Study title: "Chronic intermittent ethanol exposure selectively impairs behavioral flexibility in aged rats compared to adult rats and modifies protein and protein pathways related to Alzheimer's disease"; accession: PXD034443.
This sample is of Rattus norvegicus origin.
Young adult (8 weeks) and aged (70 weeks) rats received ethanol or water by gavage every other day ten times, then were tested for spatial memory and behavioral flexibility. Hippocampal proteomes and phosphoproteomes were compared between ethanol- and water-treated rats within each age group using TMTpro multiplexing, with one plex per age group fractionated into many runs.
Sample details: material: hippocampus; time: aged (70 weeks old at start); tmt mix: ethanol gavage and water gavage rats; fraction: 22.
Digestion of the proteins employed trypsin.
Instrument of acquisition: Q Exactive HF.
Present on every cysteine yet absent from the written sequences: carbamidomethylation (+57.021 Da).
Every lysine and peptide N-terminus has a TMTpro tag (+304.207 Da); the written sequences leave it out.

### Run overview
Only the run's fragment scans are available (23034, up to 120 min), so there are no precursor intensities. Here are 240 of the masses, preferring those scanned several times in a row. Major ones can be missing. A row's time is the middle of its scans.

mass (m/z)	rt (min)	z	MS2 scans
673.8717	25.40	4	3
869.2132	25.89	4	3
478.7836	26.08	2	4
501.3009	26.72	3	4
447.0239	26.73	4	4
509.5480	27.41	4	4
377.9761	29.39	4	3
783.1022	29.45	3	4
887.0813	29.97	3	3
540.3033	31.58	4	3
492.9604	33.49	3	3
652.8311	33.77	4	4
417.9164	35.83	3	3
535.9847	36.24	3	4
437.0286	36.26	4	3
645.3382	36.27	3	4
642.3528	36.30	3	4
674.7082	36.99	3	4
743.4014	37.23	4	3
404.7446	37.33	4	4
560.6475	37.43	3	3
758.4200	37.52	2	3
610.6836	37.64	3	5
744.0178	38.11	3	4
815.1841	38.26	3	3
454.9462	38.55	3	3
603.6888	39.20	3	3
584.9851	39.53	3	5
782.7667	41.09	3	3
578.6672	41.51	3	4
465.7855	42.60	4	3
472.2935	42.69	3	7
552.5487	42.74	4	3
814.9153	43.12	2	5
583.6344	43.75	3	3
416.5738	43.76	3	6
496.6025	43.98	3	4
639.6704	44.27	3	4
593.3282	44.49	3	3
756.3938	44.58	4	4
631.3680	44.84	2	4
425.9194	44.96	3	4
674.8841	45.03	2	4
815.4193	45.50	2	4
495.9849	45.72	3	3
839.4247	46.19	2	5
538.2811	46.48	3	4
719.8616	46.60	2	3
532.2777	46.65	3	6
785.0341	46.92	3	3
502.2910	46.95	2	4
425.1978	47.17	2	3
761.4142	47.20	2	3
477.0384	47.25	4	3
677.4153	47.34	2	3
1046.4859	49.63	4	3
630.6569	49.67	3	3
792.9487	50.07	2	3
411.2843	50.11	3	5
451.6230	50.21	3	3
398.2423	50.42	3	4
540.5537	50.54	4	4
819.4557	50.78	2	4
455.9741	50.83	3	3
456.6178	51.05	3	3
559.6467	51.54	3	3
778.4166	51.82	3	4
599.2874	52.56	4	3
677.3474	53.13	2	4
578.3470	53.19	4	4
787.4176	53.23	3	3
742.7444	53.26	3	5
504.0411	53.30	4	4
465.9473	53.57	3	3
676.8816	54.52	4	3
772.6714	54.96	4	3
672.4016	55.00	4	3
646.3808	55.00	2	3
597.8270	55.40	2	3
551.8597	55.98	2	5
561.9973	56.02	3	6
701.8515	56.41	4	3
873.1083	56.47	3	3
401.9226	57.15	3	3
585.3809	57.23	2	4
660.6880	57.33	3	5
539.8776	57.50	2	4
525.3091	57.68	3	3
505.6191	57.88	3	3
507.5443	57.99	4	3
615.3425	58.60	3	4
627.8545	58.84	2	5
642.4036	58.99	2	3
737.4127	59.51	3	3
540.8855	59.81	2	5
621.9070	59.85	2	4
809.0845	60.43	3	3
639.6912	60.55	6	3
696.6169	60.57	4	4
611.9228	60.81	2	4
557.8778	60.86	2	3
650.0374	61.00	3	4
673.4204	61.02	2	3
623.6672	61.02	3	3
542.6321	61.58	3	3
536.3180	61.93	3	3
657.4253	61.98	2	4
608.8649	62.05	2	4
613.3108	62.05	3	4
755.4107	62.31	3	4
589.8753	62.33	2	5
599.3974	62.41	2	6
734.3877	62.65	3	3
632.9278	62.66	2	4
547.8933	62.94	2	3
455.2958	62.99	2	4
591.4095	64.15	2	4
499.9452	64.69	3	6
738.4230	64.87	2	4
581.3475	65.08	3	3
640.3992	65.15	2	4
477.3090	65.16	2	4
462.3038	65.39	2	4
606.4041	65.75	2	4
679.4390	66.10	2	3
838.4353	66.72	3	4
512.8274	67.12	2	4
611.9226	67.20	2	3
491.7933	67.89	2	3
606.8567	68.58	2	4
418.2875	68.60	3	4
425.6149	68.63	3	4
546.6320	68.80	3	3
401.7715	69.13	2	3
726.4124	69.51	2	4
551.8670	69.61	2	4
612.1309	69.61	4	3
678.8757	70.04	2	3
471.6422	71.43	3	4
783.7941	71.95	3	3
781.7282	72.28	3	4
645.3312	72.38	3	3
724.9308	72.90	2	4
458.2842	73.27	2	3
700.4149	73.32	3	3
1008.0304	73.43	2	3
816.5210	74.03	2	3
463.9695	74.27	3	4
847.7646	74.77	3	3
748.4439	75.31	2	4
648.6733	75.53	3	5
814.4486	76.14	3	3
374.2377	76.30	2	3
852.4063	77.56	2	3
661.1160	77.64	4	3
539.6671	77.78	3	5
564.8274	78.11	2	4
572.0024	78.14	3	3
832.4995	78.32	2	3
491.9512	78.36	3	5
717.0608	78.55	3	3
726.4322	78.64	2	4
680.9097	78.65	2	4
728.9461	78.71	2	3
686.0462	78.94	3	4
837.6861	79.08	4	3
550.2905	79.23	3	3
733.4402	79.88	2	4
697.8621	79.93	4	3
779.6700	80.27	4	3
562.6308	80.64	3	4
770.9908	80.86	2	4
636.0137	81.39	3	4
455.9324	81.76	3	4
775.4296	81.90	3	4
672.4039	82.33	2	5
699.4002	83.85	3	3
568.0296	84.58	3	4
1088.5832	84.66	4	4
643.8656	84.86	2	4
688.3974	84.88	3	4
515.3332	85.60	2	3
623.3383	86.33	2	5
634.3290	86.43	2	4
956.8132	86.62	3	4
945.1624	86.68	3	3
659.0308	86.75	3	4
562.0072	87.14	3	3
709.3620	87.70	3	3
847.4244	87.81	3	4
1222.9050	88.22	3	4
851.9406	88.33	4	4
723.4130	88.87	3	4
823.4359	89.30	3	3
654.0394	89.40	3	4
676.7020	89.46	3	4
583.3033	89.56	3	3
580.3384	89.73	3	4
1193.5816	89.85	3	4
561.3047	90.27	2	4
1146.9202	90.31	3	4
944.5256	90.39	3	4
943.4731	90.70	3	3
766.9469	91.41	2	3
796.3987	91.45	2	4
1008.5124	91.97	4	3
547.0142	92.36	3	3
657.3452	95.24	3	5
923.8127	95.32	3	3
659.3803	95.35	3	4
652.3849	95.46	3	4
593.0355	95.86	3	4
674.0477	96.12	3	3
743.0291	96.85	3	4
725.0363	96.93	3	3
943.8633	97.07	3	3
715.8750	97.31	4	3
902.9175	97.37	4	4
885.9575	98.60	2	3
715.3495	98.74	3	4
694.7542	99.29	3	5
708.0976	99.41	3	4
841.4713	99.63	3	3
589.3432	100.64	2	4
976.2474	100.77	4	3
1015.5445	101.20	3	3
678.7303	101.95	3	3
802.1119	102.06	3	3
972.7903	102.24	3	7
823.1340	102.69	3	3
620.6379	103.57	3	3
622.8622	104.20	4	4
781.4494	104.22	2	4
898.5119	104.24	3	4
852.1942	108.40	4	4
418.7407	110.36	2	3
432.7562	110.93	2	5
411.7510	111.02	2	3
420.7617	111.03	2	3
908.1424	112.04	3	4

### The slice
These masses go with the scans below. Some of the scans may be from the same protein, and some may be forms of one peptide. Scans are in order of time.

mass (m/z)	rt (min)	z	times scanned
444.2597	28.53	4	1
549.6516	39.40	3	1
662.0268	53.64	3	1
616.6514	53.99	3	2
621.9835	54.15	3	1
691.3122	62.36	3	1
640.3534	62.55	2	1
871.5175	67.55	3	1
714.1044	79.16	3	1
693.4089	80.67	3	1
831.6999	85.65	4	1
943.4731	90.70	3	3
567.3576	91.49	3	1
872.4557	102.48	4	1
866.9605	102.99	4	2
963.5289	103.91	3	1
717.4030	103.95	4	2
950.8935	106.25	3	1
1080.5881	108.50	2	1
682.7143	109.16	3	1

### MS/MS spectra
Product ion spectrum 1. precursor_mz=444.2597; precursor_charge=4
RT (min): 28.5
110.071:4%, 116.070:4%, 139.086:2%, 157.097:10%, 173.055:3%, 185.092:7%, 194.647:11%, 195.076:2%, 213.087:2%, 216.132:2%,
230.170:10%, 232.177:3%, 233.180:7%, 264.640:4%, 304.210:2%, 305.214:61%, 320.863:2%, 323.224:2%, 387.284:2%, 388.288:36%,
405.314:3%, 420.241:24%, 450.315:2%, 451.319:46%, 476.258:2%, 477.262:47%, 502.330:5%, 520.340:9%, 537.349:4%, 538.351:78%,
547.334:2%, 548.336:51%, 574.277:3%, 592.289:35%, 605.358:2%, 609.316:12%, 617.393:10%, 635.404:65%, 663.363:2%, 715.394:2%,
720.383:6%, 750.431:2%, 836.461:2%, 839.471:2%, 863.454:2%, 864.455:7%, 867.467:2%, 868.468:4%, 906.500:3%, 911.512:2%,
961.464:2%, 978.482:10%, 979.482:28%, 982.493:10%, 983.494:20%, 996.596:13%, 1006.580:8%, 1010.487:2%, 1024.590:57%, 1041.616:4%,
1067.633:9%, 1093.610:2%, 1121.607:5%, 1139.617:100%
Peak labels:
y1 +K	451.32
y2 +S	538.35
y3 +P	635.40
y4 +D	750.43
b1 +D	420.24
b2 +G	477.26
b3 +D	592.29
b4 +K	1024.59
b5 +D	1139.62
y2-H2O	520.34
y3-H2O	617.39
b3-H2O	574.28
b4-H2O	1006.58
b5-H2O	1121.61
a4	996.60
int(PS-CO)	157.10
int(GD)	173.06
int(PS)	185.09
int(DP)	213.09
int(DK)	548.34
int(GDK)	605.36
int(DKD)	663.36
int(GDKD)	720.38
intact tag	305.21
Ranked matches: {"DGDKDPSK": "99%"}
Source protein: Cytochrome b5 type B (Cyb5b, P04166)

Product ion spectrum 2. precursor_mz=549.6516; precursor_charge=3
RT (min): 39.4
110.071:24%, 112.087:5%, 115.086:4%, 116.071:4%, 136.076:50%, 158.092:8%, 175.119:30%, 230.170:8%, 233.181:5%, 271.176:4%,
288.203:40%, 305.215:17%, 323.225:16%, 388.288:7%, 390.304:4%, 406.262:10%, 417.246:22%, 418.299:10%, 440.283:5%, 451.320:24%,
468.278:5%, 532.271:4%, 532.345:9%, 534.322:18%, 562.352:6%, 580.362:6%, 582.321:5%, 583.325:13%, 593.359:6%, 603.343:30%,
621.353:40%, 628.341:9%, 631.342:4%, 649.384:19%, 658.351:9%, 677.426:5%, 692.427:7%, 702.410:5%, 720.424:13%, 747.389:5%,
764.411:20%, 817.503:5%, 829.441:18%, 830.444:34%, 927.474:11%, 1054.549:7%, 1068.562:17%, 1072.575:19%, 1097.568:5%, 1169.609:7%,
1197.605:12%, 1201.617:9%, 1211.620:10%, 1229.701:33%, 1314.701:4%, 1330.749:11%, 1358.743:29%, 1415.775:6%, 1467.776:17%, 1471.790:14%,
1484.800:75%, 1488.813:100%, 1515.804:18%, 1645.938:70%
Peak labels:
y1 +R	175.12
y2 +L	288.20
y3 +E	417.25
y4 +D	532.27
y5 +V	631.34
y7 +PT	829.44
b1 +L	418.30
b2 +N	532.35
y1-NH3	158.09
y2-NH3	271.18
a1	390.30
imm(R-NH3)	112.09
intact tag	305.22
y7 isotope	830.44
Ranked matches: {"LNQRPTVDELR isolated at M+2": "90%"}
Source protein: Phosphatase and actin regulator 3 (Phactr3, Q6RFY2)

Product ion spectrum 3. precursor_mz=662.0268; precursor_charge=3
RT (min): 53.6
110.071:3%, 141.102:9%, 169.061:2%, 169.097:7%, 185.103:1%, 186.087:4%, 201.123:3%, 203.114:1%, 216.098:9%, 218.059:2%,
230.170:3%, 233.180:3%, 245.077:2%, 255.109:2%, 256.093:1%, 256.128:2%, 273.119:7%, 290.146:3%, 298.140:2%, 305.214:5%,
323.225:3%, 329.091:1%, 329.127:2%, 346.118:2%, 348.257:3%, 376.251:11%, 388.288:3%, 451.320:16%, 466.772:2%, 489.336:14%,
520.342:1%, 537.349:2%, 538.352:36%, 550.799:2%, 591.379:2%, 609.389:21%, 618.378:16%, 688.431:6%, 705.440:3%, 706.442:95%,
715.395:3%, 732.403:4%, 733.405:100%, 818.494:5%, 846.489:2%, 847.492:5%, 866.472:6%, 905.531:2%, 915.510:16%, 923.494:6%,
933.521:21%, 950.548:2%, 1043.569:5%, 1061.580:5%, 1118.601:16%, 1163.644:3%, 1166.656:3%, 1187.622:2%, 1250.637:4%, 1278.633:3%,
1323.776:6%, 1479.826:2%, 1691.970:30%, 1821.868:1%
Peak labels:
y1 +K	451.32
y2 +S	538.35
y3 +A	609.39
y4 +P	706.44
y5 +C	866.47
y6 +G	923.49
b1 +A	376.25
b2 +I	489.34
b3 +E	618.38
b4 +D	733.41
b5 +I	846.49
b6 +S	933.52
b7 +Q	1061.58
b8 +G	1118.60
b9 +C	1278.63
y2-H2O	520.34
y3-H2O	591.38
y4-H2O	688.43
b4-H2O	715.40
b6-H2O	915.51
b7-H2O	1043.57
a1	348.26
a5	818.49
a6	905.53
a9	1250.64
int(PA-CO)	141.10
int(PA)	169.10
int(QG)	186.09
int(IS)	201.12
int(SQ)	216.10
int(GC)	218.06
int(ED)	245.08
int(SQG-H2O)	255.11
int(PAS)	256.13
int(SQG)	273.12
int(CPA)	329.13
int(QGC)	346.12
intact tag	305.21
Ranked matches: {"AIEDISQGCPASK": "99%"}
Source protein: Sprouty-related protein with EVH-1 domain 1 (Spred1, A6HP93)

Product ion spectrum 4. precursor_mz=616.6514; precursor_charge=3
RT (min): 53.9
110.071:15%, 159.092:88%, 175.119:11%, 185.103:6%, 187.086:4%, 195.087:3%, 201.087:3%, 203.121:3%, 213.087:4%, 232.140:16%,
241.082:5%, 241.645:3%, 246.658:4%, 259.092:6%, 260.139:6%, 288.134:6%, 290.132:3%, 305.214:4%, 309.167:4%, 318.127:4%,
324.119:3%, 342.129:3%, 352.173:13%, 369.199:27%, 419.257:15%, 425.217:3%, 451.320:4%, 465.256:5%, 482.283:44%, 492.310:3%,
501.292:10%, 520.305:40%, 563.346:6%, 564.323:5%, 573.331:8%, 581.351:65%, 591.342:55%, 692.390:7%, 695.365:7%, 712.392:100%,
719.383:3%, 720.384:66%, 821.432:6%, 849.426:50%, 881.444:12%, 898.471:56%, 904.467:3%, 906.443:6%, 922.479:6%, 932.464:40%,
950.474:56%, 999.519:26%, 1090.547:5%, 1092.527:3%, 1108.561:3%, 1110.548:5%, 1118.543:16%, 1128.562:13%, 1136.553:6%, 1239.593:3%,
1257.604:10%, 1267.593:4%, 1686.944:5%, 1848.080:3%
Peak labels:
y1 +R	175.12
y2 +G	232.14
y3 +H	369.20
y3^2+	185.10
y4 +I	482.28
y4^2+	241.65
y5 +V	581.35
y6 +M	712.39
y7 +W	898.47
y8 +T	999.52
y9 +E	1128.56
y10 +E	1257.60
b1 +N	419.26
b2 +T	520.31
b3 +A	591.34
b4 +E	720.38
b5 +E	849.43
b6 +T	950.47
b7 +W	1136.55
b8 +M	1267.59
y3-NH3	352.17
y4-NH3	465.26
y5-NH3	564.32
y6-NH3	695.37
y7-NH3	881.44
y9-H2O	1110.55
y10-H2O	1239.59
b3-H2O	573.33
b6-H2O	932.46
b7-H2O	1118.54
a2	492.31
a3	563.35
a4	692.39
a5	821.43
a6	922.48
a7	1108.56
int(HG)	195.09
int(AE)	201.09
int(EE-H2O)	241.08
int(EE)	259.09
int(TW-CO)	260.14
int(TW)	288.13
int(WM-CO)	290.13
int(WM)	318.13
imm(H)	110.07
imm(W)	159.09
intact tag	305.21
Ranked matches: {"NTAEETWMVIHGR": "99%"}
Source protein: Cytochrome b5 type B (Cyb5b, P04166)

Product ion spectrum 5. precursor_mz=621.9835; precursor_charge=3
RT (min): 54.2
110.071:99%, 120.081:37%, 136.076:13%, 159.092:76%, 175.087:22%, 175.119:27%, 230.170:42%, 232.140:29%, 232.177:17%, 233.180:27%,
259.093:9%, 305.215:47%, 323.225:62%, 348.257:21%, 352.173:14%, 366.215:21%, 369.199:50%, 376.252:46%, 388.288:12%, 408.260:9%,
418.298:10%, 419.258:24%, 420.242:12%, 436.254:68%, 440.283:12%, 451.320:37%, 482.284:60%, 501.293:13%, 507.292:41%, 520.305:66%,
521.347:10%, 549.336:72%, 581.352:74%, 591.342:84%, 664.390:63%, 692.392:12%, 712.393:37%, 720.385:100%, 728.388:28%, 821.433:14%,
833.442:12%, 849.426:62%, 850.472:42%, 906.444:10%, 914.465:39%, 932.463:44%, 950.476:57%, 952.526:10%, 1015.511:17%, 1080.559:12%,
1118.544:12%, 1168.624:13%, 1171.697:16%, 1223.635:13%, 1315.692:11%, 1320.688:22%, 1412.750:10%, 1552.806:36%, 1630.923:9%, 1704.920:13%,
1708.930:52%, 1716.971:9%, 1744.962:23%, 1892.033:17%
Relative to scan 4, this peptide measures about 16.00 Da heavier. The peaks in common include that scan's b4, b5, b6, y1, y2, y3, y4 and y5. Shifted by that mass: scan 4's y6 to 728.39, y7 to 914.47, y8 to 1015.51.
Peak labels:
y1 +R	175.12
y2 +G	232.14
y3 +H	369.20
y4 +I	482.28
y5 +V	581.35
y6 +M[+15.9949]	728.39
y7 +W	914.47
y8 +T	1015.51
b1 +N	419.26
b2 +T	520.31
b3 +A	591.34
b4 +E	720.39
b5 +E	849.43
b6 +T	950.48
y3-NH3	352.17
y6-CH4SO	664.39
y7-CH4SO	850.47
y9-CH4SO	1080.56
b6-H2O	932.46
b7-H2O	1118.54
a4	692.39
a5	821.43
int(EE)	259.09
imm(H)	110.07
imm(W)	159.09
intact tag	305.22
Ranked matches: {"NTAEETWM[+15.9949]VIHGR": "99%"}
Source protein: Cytochrome b5 type B (Cyb5b, P04166)

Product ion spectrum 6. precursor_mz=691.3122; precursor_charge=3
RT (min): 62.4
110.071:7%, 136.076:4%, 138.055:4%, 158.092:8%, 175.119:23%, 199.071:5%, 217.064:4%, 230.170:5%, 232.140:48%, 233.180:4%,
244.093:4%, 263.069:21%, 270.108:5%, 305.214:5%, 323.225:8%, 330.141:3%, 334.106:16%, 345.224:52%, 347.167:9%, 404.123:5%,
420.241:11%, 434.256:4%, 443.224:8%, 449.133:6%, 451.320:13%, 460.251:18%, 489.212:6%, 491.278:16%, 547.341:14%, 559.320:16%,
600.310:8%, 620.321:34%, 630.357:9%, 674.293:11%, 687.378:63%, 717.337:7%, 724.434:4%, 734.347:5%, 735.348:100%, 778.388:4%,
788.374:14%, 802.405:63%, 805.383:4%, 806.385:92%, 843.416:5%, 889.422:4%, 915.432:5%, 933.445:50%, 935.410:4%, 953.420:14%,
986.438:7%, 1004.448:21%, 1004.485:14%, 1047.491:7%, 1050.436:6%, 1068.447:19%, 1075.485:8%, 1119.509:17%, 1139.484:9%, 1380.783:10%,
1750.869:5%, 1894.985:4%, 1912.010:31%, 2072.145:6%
Peak labels:
y1 +R	175.12
y2 +G	232.14
y3 +D	347.17
y4 +L	460.25
y5 +V	559.32
y6 +A	630.36
y7 +G	687.38
y8 +D	802.41
y9 +M	933.45
y10 +A	1004.49
y11 +D	1119.51
b1 +D	420.24
b2 +A	491.28
b3 +E	620.32
b4 +D	735.35
b5 +A	806.39
b6 +M[+15.9949]	953.42
b7 +D	1068.45
b8 +A	1139.48
y1-NH3	158.09
y3-NH3	330.14
y4-NH3	443.22
y9-H2O	915.43
b4-H2O	717.34
b5-H2O	788.37
b6-CH4SO	889.42
b6-H2O	935.41
b7-CH4SO	1004.45
b7-H2O	1050.44
b8-CH4SO	1075.49
a5	778.39
int(DGA)	244.09
int(M[+15.9949]D)	263.07
int(DAM[+15.9949])	334.11
int(DAM[+15.9949]D)	449.13
intact tag	305.21
Ranked matches: {"DAEDAM[+15.9949]DAMDGAVLDGR": "99%"}
Source protein: Serine/arginine-rich splicing factor 2 (Srsf2, Q6PDU1)

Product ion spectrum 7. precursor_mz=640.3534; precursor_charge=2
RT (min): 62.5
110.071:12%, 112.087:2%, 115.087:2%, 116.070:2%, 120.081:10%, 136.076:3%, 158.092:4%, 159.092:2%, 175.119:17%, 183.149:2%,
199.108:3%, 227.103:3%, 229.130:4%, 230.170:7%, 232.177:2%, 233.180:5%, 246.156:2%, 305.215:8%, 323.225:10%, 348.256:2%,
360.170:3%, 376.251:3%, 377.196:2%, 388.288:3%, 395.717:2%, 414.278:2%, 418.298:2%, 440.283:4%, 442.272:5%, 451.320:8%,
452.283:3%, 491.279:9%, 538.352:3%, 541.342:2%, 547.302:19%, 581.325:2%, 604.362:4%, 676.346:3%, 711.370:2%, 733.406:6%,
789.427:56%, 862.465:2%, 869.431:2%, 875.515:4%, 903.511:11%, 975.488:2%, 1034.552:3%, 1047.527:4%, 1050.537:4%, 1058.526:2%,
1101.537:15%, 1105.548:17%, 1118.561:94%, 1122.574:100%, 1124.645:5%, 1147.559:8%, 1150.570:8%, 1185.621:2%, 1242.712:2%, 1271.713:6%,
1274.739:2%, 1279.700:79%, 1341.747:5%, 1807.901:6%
Peak labels:
y1 +R	175.12
y2 +A	246.16
y3 +M	377.20
y5 +GL	547.30
y6 +E	676.35
y7 +I	789.43
b1 +A	376.25
b2 +D	491.28
b3 +I	604.36
b4 +E	733.41
b6 +GL	903.51
b7 +M	1034.55
y1-NH3	158.09
y2-NH3	229.13
y3-NH3	360.17
a1	348.26
a6	875.52
parent	1279.70
imm(R-NH3)	112.09
intact tag	305.22
Ranked matches: {"ADIEGLMAR": "99%"}
Source protein: Actin-associated protein FAM107A (RGD1306327, A6K0B1)

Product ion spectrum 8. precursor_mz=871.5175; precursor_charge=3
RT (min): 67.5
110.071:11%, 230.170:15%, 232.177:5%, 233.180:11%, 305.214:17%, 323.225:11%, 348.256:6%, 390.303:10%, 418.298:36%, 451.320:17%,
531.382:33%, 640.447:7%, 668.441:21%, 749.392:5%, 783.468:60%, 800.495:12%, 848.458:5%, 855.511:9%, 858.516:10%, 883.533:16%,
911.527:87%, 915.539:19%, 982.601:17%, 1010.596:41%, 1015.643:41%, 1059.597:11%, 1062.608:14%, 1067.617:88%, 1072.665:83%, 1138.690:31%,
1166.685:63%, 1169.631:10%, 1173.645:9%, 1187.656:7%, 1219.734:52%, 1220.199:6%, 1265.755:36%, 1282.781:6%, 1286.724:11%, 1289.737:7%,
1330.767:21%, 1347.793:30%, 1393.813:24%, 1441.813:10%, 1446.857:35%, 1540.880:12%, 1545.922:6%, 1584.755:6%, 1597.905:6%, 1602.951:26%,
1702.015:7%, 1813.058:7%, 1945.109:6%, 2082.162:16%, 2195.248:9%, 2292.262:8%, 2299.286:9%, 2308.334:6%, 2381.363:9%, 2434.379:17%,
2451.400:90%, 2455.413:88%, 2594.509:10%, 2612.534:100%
Peak labels: -
Ranked matches: no peptide assigned

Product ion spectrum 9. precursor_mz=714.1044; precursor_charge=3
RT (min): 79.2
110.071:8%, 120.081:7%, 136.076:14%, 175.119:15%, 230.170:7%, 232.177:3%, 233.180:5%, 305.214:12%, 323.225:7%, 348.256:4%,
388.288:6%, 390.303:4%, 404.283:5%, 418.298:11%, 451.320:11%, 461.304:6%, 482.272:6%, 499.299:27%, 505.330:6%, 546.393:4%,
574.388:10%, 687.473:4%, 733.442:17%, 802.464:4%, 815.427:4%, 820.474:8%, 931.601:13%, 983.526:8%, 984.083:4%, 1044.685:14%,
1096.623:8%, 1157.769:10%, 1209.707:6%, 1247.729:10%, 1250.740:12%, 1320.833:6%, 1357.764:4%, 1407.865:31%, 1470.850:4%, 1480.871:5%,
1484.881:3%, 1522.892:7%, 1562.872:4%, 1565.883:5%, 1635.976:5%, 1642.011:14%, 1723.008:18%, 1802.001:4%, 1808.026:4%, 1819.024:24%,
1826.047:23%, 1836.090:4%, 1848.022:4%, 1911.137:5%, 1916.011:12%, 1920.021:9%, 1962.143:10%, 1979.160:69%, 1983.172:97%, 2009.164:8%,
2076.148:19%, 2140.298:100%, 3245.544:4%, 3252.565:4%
Peak labels:
y1 +R	175.12
y4 +PVQ	499.30
y5 +K	931.60
y6 +L	1044.69
y7 +L	1157.77
y8 +Y	1320.83
y9 +S	1407.87
y10 +D	1522.89
y11 +L	1635.98
y12 +S	1723.01
b1 +L	418.30
b2 +S	505.33
b4 +LD	733.44
b5 +S	820.47
b7 +YL	1096.62
b8 +L	1209.71
b9 +K	1642.01
y4-NH3	482.27
b5-H2O	802.46
a1	390.30
parent	2140.30
imm(Y)	136.08
intact tag	305.21
Ranked matches: {"LSLDSYLLKPVQR": "99%"}
Source protein: Guanine nucleotide exchange factor DBS (Mcf2l, Q63406)

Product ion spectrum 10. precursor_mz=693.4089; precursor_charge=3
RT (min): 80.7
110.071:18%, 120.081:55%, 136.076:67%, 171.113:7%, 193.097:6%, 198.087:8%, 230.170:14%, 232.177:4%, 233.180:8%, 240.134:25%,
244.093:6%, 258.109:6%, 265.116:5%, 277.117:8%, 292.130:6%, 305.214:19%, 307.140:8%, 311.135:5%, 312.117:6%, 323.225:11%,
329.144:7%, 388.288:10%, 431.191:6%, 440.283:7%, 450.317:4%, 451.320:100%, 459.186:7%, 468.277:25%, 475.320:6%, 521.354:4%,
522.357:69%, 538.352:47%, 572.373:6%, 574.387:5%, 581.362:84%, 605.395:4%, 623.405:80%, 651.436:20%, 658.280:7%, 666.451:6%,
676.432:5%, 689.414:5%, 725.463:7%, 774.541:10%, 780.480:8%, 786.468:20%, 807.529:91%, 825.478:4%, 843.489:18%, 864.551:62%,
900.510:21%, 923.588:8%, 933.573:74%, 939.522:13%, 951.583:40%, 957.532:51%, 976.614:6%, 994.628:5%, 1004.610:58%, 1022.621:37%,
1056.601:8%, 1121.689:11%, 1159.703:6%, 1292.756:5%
Peak labels:
y1 +K	451.32
y2 +A	522.36
y3 +T	623.41
y4 +Y	786.47
y5 +G	843.49
y6 +G	900.51
y7 +G	957.53
y8 +V	1056.60
b1 +Y	468.28
b2 +I	581.36
b4 +IL	807.53
b5 +G	864.55
b6 +S	951.58
b7 +A	1022.62
b8 +V	1121.69
b11 +GGG	1292.76
y3-H2O	605.40
y5-H2O	825.48
y7-H2O	939.52
b3-H2O	676.43
b6-H2O	933.57
b7-H2O	1004.61
a1	440.28
a3	666.45
a6	923.59
a7	994.63
int(LG)	171.11
int(YT)	265.12
imm(Y)	136.08
intact tag	305.21
Ranked matches: {"YIILGSAVGGGYTAK": "99%"}
Source protein: Dynamin-like GTPase OPA1, mitochondrial (Opa1, Q2TA68)

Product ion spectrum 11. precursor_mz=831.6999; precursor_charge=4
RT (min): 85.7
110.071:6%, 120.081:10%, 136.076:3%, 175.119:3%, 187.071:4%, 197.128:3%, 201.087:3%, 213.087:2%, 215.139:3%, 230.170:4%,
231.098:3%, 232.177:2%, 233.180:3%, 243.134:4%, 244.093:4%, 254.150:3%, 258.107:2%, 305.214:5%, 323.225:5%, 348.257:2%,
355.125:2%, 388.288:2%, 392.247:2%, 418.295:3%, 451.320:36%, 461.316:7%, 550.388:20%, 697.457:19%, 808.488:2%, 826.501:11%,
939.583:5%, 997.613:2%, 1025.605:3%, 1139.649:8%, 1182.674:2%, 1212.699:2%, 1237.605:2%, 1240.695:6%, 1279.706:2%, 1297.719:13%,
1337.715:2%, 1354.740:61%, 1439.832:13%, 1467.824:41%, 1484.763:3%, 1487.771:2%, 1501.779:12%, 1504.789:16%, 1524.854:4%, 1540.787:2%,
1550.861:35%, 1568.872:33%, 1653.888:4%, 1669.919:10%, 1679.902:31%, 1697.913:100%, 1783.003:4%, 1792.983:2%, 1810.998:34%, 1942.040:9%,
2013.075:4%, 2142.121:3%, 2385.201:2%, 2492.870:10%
Peak labels:
y1 +K	451.32
y2 +V	550.39
y3 +F	697.46
y4 +E	826.50
y5 +L	939.58
y8 +GGE	1182.67
b1 +R	461.32
b7	1025.61
b8 +N	1139.65
b9 +T	1240.70
b10 +G	1297.72
b11 +G	1354.74
b12 +I	1467.82
b13 +T	1568.87
b14 +E	1697.91
b15 +I	1811.00
b16 +M	1942.04
b17 +A	2013.08
b18 +E	2142.12
b21 +GGE	2385.20
y4-H2O	808.49
b10-H2O	1279.71
b11-NH3	1337.72
b13-H2O	1550.86
b14-H2O	1679.90
b15-H2O	1792.98
a7	997.61
a9	1212.70
a12	1439.83
a14	1669.92
a15	1783.00
int(EG)	187.07
int(IT-H2O)	197.13
int(AE)	201.09
int(TE-H2O)	213.09
int(IT)	215.14
int(TE)	231.10
int(EI)	243.13
int(EGG)	244.09
int(AEG)	258.11
imm(F)	120.08
intact tag	305.21
Ranked matches: {"RPPPSSVNTGGITEIMAEGGELEFVK": "99%"}
Source protein: U6 small nuclear RNA (adenine-(43)-N(6))-methyltransferase (Mettl16, D3Z9M1)

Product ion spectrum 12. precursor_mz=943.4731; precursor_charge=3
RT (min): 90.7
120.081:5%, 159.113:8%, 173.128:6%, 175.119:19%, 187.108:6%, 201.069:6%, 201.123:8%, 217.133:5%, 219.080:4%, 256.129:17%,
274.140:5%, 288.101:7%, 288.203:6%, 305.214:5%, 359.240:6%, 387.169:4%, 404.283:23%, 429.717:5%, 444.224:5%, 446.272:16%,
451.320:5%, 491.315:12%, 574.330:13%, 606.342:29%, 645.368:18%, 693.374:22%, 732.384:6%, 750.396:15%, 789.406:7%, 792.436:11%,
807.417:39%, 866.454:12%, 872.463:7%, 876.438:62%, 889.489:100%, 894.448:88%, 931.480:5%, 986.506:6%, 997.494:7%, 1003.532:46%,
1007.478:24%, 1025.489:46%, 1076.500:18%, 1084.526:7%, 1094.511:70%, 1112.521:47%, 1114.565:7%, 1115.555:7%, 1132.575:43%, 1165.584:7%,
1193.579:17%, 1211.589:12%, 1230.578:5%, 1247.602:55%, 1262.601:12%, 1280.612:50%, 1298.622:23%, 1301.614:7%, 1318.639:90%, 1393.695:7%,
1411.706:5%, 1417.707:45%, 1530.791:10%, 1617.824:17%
Peak labels:
y1 +R	175.12
y2 +L	288.20
y3 +A	359.24
y4 +S	446.27
y5 +Q	574.33
y6 +A	645.37
y7 +F	792.44
y8 +P	889.49
y9 +N	1003.53
y10 +E	1132.58
y11 +D	1247.60
y12 +A	1318.64
y13 +V	1417.71
y14 +L	1530.79
y15 +S	1617.82
b1 +V	404.28
b2 +S	491.32
b3 +N[+0.9840]	606.34
b4 +S	693.37
b5 +G	750.40
b6 +G	807.42
b7 +S	894.45
b8 +M	1025.49
b9 +S	1112.52
b10 +V	1211.59
b11 +S	1298.62
b12 +L	1411.71
y8-NH3	872.46
y9-NH3	986.51
y10-H2O	1114.57
y10-NH3	1115.56
y11-NH3	1230.58
y12-NH3	1301.61
b5-H2O	732.38
b6-H2O	789.41
b7-H2O	876.44
b8-H2O	1007.48
b9-H2O	1094.51
b10-H2O	1193.58
b11-H2O	1280.61
b12-H2O	1393.70
a7	866.45
a8	997.49
a9	1084.53
int(SV-CO)	159.11
int(SL-CO)	173.13
int(SV)	187.11
int(SM-H2O)	201.07
int(SL)	201.12
int(SM)	219.08
int(SVS-H2O)	256.13
int(SVS)	274.14
int(PFAQ)	444.22
imm(F)	120.08
intact tag	305.21
Ranked matches: {"VSN[+0.9840]SGGSMSVSLVADENPFAQSALR": "99%"}
Source protein: Gelsolin (Gsn, Q68FP1)

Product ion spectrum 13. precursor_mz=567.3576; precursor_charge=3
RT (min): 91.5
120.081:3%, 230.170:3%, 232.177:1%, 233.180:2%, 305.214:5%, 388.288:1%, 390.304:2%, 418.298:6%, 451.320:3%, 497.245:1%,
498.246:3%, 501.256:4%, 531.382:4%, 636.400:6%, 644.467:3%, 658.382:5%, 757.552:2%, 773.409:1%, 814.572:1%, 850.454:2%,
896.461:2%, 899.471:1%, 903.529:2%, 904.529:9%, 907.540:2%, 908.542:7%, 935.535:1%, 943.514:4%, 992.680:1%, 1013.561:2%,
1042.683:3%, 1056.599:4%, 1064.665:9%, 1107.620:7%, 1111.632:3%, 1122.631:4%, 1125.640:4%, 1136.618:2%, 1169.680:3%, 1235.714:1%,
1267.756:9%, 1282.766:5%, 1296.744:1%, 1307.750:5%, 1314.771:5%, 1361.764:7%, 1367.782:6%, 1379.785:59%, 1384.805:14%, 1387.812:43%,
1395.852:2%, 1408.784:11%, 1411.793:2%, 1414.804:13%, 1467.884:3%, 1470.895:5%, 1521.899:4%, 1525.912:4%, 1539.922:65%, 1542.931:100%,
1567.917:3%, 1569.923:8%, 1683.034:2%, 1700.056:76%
Peak labels:
y1 +K	451.32
y4 +GAG	636.40
y5 +D[+21.9819]	773.41
y7 +GL	943.51
y8 +L	1056.60
y9 +I	1169.68
y10 +L	1282.77
b1 +I	418.30
b2 +L	531.38
b3 +I	644.47
b4 +L	757.55
b5 +G	814.57
b7 +LD[+21.9819]	1064.67
a1	390.30
parent	1700.06
intact tag	305.21
Ranked matches: {"ILILGLDGAGK, carrying a sodium ion in place of a proton (+21.982 Da) at an undetermined site": "40%", "none of these": "60%"}
Source protein: ADP-ribosylation factor-like protein 1 (Arl1, P61212), if the peptide is right

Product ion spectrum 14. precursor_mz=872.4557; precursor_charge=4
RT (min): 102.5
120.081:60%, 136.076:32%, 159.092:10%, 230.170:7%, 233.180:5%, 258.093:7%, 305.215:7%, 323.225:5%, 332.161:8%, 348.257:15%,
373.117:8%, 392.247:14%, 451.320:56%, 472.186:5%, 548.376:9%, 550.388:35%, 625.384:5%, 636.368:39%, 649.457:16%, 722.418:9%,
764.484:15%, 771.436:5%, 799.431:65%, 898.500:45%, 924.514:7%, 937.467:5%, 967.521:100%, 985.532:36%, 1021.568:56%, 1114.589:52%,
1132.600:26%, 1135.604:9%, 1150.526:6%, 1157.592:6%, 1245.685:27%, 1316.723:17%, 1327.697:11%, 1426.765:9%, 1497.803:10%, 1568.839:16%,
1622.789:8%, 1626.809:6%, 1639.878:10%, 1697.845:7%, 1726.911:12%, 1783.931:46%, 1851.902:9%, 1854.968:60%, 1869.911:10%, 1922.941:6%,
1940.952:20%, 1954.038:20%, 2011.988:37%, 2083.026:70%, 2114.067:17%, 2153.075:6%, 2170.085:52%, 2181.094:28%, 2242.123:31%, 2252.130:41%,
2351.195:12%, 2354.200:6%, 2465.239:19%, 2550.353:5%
Peak labels: -
Ranked matches: unassigned

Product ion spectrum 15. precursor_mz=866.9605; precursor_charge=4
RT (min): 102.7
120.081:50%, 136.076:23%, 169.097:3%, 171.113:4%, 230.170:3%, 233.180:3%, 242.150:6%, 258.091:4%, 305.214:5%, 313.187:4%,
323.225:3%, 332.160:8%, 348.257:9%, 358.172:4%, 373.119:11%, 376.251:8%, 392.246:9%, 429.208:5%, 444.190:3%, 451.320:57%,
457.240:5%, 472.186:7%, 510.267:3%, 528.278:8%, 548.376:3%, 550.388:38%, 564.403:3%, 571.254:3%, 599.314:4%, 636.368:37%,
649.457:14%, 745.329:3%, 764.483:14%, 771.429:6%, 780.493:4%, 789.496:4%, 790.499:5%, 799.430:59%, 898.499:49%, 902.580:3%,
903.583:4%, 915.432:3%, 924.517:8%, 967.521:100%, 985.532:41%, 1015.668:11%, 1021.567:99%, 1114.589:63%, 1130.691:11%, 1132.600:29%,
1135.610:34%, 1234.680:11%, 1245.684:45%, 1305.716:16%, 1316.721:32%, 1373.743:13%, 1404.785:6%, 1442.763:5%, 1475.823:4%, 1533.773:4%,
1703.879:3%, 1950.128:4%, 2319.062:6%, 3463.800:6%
Peak labels:
y1 +K	451.32
y2 +V	550.39
y3 +V	649.46
y4 +D	764.48
y5 +C	924.52
y6 +P	1021.57
y7 +N	1135.61
y8 +V	1234.68
y9 +A	1305.72
y10 +V	1404.79
y11 +A	1475.82
b1 +S	392.25
b3 +PF	636.37
b4 +Y	799.43
b5 +V	898.50
b6 +S	985.53
b7 +F	1132.60
b8 +L	1245.68
b9 +A	1316.72
b10 +G	1373.74
b11 +C	1533.77
b13 +VA	1703.88
b6-H2O	967.52
b7-H2O	1114.59
int(VA)	171.11
int(LAG)	242.15
int(PC)	258.09
int(AAAV)	313.19
int(PCD)	373.12
int(PCDV)	472.19
int(PCDVV)	571.25
imm(F)	120.08
imm(Y)	136.08
intact tag	305.21
Ranked matches: {"SPFYVSFLAGCVAGSAAAVAVNPCDVVK": "99%"}
Source protein: Mitochondrial glutamate carrier 1 (Slc25a22, A0A0G2K5L2)

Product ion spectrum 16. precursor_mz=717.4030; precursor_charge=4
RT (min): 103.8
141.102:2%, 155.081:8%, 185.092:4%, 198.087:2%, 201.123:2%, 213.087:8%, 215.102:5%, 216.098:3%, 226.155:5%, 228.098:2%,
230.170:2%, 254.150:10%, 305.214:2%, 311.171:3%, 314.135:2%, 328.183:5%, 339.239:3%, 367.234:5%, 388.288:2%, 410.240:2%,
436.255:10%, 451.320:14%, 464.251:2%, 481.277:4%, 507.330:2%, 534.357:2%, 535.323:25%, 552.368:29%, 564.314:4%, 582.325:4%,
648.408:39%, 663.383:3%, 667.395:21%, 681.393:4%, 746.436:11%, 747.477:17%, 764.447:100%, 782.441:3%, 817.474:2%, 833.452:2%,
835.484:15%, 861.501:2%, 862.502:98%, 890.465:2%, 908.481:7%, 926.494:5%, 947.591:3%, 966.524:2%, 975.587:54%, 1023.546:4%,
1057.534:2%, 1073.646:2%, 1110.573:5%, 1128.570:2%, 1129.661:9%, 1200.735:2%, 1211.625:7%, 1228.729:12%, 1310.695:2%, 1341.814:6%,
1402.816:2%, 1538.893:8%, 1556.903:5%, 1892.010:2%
Peak labels:
y1 +K	451.32
y2 +T	552.37
y3 +D	667.40
y4 +P	764.45
y5 +A	835.48
y6 +M	966.52
y7 +G	1023.55
y8 +S	1110.57
y9 +T	1211.63
y10 +V	1310.70
y16	1892.01
b1 +M	436.26
b2 +V	535.32
b3 +L	648.41
b4 +V	747.48
b5 +D	862.50
b6 +L	975.59
b8 +PG	1129.66
b9 +V	1228.73
b10 +I	1341.81
b12 +NT	1556.90
y2-H2O	534.36
y4-H2O	746.44
y5-H2O	817.47
b12-H2O	1538.89
a2	507.33
a6	947.59
a9	1200.74
int(PG)	155.08
int(PD-CO)	185.09
int(NT-H2O)	198.09
int(TV)	201.12
int(PD)	213.09
int(VD)	215.10
int(NT)	216.10
int(PGV)	254.15
int(PDT)	314.14
int(LPGV)	367.23
int(PGVIN)	481.28
int(PGVINT)	582.33
intact tag	305.21
Ranked matches: {"MVLVDLPGVINTVTSGMAPDTK": "99%"}
Source protein: Dynamin-like GTPase OPA1, mitochondrial (Opa1, Q2TA68)

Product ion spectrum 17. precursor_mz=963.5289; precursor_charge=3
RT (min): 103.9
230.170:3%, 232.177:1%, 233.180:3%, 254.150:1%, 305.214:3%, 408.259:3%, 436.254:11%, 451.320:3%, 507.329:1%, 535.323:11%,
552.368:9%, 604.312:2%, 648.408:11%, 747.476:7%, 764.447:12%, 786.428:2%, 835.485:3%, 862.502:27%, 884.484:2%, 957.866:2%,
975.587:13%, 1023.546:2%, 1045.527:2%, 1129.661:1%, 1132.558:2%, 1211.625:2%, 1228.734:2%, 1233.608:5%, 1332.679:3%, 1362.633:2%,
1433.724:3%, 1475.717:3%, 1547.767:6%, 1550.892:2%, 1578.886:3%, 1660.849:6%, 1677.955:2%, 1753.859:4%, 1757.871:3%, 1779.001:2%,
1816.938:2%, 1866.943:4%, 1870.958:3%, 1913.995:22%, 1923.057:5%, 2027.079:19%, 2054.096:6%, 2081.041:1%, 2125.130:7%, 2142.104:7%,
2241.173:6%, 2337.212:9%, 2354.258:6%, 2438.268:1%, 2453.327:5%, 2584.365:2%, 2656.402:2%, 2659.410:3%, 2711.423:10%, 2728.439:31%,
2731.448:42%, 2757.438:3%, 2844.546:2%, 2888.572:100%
Peak labels: -
Ranked matches: no reliable match

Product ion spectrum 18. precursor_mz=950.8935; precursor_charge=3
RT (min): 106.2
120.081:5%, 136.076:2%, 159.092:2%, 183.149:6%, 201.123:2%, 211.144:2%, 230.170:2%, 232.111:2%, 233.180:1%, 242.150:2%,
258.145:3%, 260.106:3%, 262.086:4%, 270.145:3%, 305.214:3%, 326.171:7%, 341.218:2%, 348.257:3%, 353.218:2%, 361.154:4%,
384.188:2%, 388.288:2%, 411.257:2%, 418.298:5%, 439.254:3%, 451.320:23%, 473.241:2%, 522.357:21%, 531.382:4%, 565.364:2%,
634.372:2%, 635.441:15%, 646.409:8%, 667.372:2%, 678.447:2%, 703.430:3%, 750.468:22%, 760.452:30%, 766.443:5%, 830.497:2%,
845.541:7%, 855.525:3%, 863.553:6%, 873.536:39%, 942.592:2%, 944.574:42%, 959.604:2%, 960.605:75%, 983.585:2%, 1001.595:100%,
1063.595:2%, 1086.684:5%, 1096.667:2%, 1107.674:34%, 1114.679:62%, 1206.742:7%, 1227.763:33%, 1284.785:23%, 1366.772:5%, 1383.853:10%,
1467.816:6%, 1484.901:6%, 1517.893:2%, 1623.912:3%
Peak labels:
y1 +K	451.32
y2 +A	522.36
y3 +L	635.44
y4 +D	750.47
y5 +I	863.55
y6 +P	960.61
y7 +F	1107.67
y8 +V	1206.74
y9 +C	1366.77
y10 +T	1467.82
y12 +GV	1623.91
b1 +L	418.30
b2 +I	531.38
b3 +N[+0.9840]	646.41
b4 +G	703.43
b5 +G	760.45
b6 +I	873.54
b7 +A	944.57
b8 +G	1001.60
b9 +L	1114.68
b10 +I	1227.76
b11 +G	1284.79
b12 +V	1383.85
b13 +T	1484.90
y5-H2O	845.54
y6-H2O	942.59
b6-H2O	855.53
b8-H2O	983.59
b9-H2O	1096.67
a9	1086.68
int(PI-CO)	183.15
int(VT)	201.12
int(PI)	211.14
int(CV-CO)	232.11
int(GIA)	242.15
int(GVT)	258.15
int(CV)	260.11
int(TC)	262.09
int(PID)	326.17
int(GLIG)	341.22
int(VTC)	361.15
int(PIDL)	439.25
int(FPID)	473.24
imm(F)	120.08
intact tag	305.21
Ranked matches: {"LIN[+0.9840]GGIAGLIGVTCVFPIDLAK": "99%"}
Source protein: Mitochondrial glutamate carrier 1 (Slc25a22, A0A0G2K5L2)

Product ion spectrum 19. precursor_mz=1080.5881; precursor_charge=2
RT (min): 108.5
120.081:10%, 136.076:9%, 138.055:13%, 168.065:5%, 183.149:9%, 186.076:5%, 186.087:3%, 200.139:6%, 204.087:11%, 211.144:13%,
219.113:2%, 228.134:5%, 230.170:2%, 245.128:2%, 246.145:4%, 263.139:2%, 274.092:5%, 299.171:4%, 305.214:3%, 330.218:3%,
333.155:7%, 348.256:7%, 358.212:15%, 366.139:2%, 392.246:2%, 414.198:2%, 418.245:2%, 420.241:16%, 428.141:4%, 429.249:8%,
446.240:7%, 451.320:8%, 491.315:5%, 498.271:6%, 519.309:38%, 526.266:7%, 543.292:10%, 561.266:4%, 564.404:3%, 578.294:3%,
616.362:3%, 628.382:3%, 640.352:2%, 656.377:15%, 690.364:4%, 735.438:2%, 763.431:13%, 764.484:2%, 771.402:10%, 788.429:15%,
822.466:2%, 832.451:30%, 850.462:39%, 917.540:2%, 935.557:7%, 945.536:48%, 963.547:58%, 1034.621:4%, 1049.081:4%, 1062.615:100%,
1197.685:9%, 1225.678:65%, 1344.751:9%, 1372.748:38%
Peak labels:
y2 +LN	246.15
y5 +FAN	578.29
y7 +PL	788.43
b1 +D	420.24
b2 +V	519.31
b3 +P	616.36
b4 +F	763.43
b5 +S	850.46
b6 +I	963.55
b7 +V	1062.62
b8 +Y	1225.68
b9 +F	1372.75
y2-H2O	228.13
y4-NH3	414.20
y5-NH3	561.27
y7-NH3	771.40
b5-H2O	832.45
b6-H2O	945.54
a1	392.25
a2	491.32
a4	735.44
a5	822.47
a6	935.56
a7	1034.62
a8	1197.69
a9	1344.75
int(PL-CO)	183.15
int(AN)	186.09
int(PL)	211.14
int(FA)	219.11
int(PF)	245.13
int(VY)	263.14
int(ANL)	299.17
int(FAN)	333.16
int(FPL)	358.21
int(PLFA)	429.25
int(LFAN)	446.24
int(PLFAN)	543.29
int(PLFANL)	656.38
imm(F)	120.08
imm(Y)	136.08
intact tag	305.21
Ranked matches: {"DVPFSIVYFPLFANLN": "99%"}
Source protein: Mitochondrial glutamate carrier 1 (Slc25a22, A0A0G2K5L2)

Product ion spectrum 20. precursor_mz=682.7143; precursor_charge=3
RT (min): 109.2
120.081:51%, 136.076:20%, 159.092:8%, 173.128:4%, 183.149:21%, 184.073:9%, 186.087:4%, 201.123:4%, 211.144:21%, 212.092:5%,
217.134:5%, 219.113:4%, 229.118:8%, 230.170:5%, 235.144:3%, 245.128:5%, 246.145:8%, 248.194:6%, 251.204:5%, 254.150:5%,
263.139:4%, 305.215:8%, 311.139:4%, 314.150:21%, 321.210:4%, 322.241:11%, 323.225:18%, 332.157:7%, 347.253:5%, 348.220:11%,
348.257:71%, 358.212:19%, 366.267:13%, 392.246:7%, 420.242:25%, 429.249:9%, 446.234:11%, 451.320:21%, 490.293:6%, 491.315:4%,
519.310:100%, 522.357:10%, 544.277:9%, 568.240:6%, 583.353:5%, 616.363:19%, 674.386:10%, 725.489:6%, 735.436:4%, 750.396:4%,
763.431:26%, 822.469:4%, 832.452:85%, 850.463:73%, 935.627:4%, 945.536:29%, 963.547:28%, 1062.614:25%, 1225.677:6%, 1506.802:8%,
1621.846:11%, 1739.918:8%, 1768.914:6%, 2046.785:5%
Compared with scan 19, this peptide measures about 114.04 Da lighter. The peaks in common include scan 19's b1, b2, b3, b4, b5, b6, b7 and b8. Moved by the same mass: that scan's y7 to 674.39 (y6 here).
Peak labels:
y2 +NL	246.15
y6	674.39
b1 +D	420.24
b2 +V	519.31
b3 +P	616.36
b4 +F	763.43
b5 +S	850.46
b6 +I	963.55
b7 +V	1062.61
b8 +Y	1225.68
y2-NH3	229.12
b5-H2O	832.45
b6-H2O	945.54
a1	392.25
a2	491.32
a4	735.44
a5	822.47
int(SI-CO)	173.13
int(PL-CO)	183.15
int(AN)	186.09
int(SI)	201.12
int(PL)	211.14
int(PF-CO)	217.13
int(FA)	219.11
int(VY-CO)	235.14
int(PF)	245.13
int(VY)	263.14
int(YF)	311.14
int(FPL)	358.21
int(PLFA)	429.25
imm(F)	120.08
imm(Y)	136.08
intact tag	305.22
Ranked matches: {"DVPFSIVYFPLFANL": "99%"}
Source protein: Mitochondrial glutamate carrier 1 (Slc25a22, A0A0G2K5L2)

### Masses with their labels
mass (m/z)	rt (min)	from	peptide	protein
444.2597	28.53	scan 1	DGDKDPSK	Cyb5b
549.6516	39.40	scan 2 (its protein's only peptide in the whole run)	LNQRPTVDELR isolated at M+2	Phactr3 (rests on one peptide)
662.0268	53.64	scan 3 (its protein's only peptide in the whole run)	AIEDISQGCPASK	Spred1 (rests on one peptide)
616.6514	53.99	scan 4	NTAEETWMVIHGR	Cyb5b
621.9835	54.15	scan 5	NTAEETWM[+15.9949]VIHGR	Cyb5b
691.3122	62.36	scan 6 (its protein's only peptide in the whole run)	DAEDAM[+15.9949]DAMDGAVLDGR	Srsf2 (rests on one peptide)
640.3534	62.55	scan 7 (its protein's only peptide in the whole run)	ADIEGLMAR	Actin-associated protein FAM107A (A6K0B1) (rests on one peptide)
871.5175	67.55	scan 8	unassigned	-
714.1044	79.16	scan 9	LSLDSYLLKPVQR	Mcf2l
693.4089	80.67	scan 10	YIILGSAVGGGYTAK	Opa1
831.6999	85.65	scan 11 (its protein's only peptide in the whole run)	RPPPSSVNTGGITEIMAEGGELEFVK	Mettl16 (rests on one peptide)
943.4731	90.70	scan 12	VSN[+0.9840]SGGSMSVSLVADENPFAQSALR	Gsn
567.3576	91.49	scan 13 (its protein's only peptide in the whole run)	ILILGLDGAGK with a sodium ion in place of a proton (+21.982 Da) (unlocalised) (only a guess)	Arl1, if the peptide is right (rests on one peptide)
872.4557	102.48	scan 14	unassigned	-
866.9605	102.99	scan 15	SPFYVSFLAGCVAGSAAAVAVNPCDVVK	Slc25a22
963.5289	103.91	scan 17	unassigned	-
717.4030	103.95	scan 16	MVLVDLPGVINTVTSGMAPDTK	Opa1
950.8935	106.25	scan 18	LIN[+0.9840]GGIAGLIGVTCVFPIDLAK	Slc25a22
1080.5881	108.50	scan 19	DVPFSIVYFPLFANLN	Slc25a22
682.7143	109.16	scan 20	DVPFSIVYFPLFANL	Slc25a22

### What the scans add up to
- Scans 1, 4 and 5: 2 peptides of Cytochrome b5 type B (Cyb5b, P04166). These scans cover residues 32-44 and 104-111 of its 146 residues.
- Scans 10 and 16: 2 peptides of Dynamin-like GTPase OPA1, mitochondrial (Opa1, Q2TA68). These scans cover residues 102-116 and 394-415 of its 960 residues.
- Scans 15, 18, 19 and 20: 4 peptides of Mitochondrial glutamate carrier 1 (Slc25a22, A0A0G2K5L2). These scans cover residues 12-33, 197-212 and 223-250 of its 323 residues.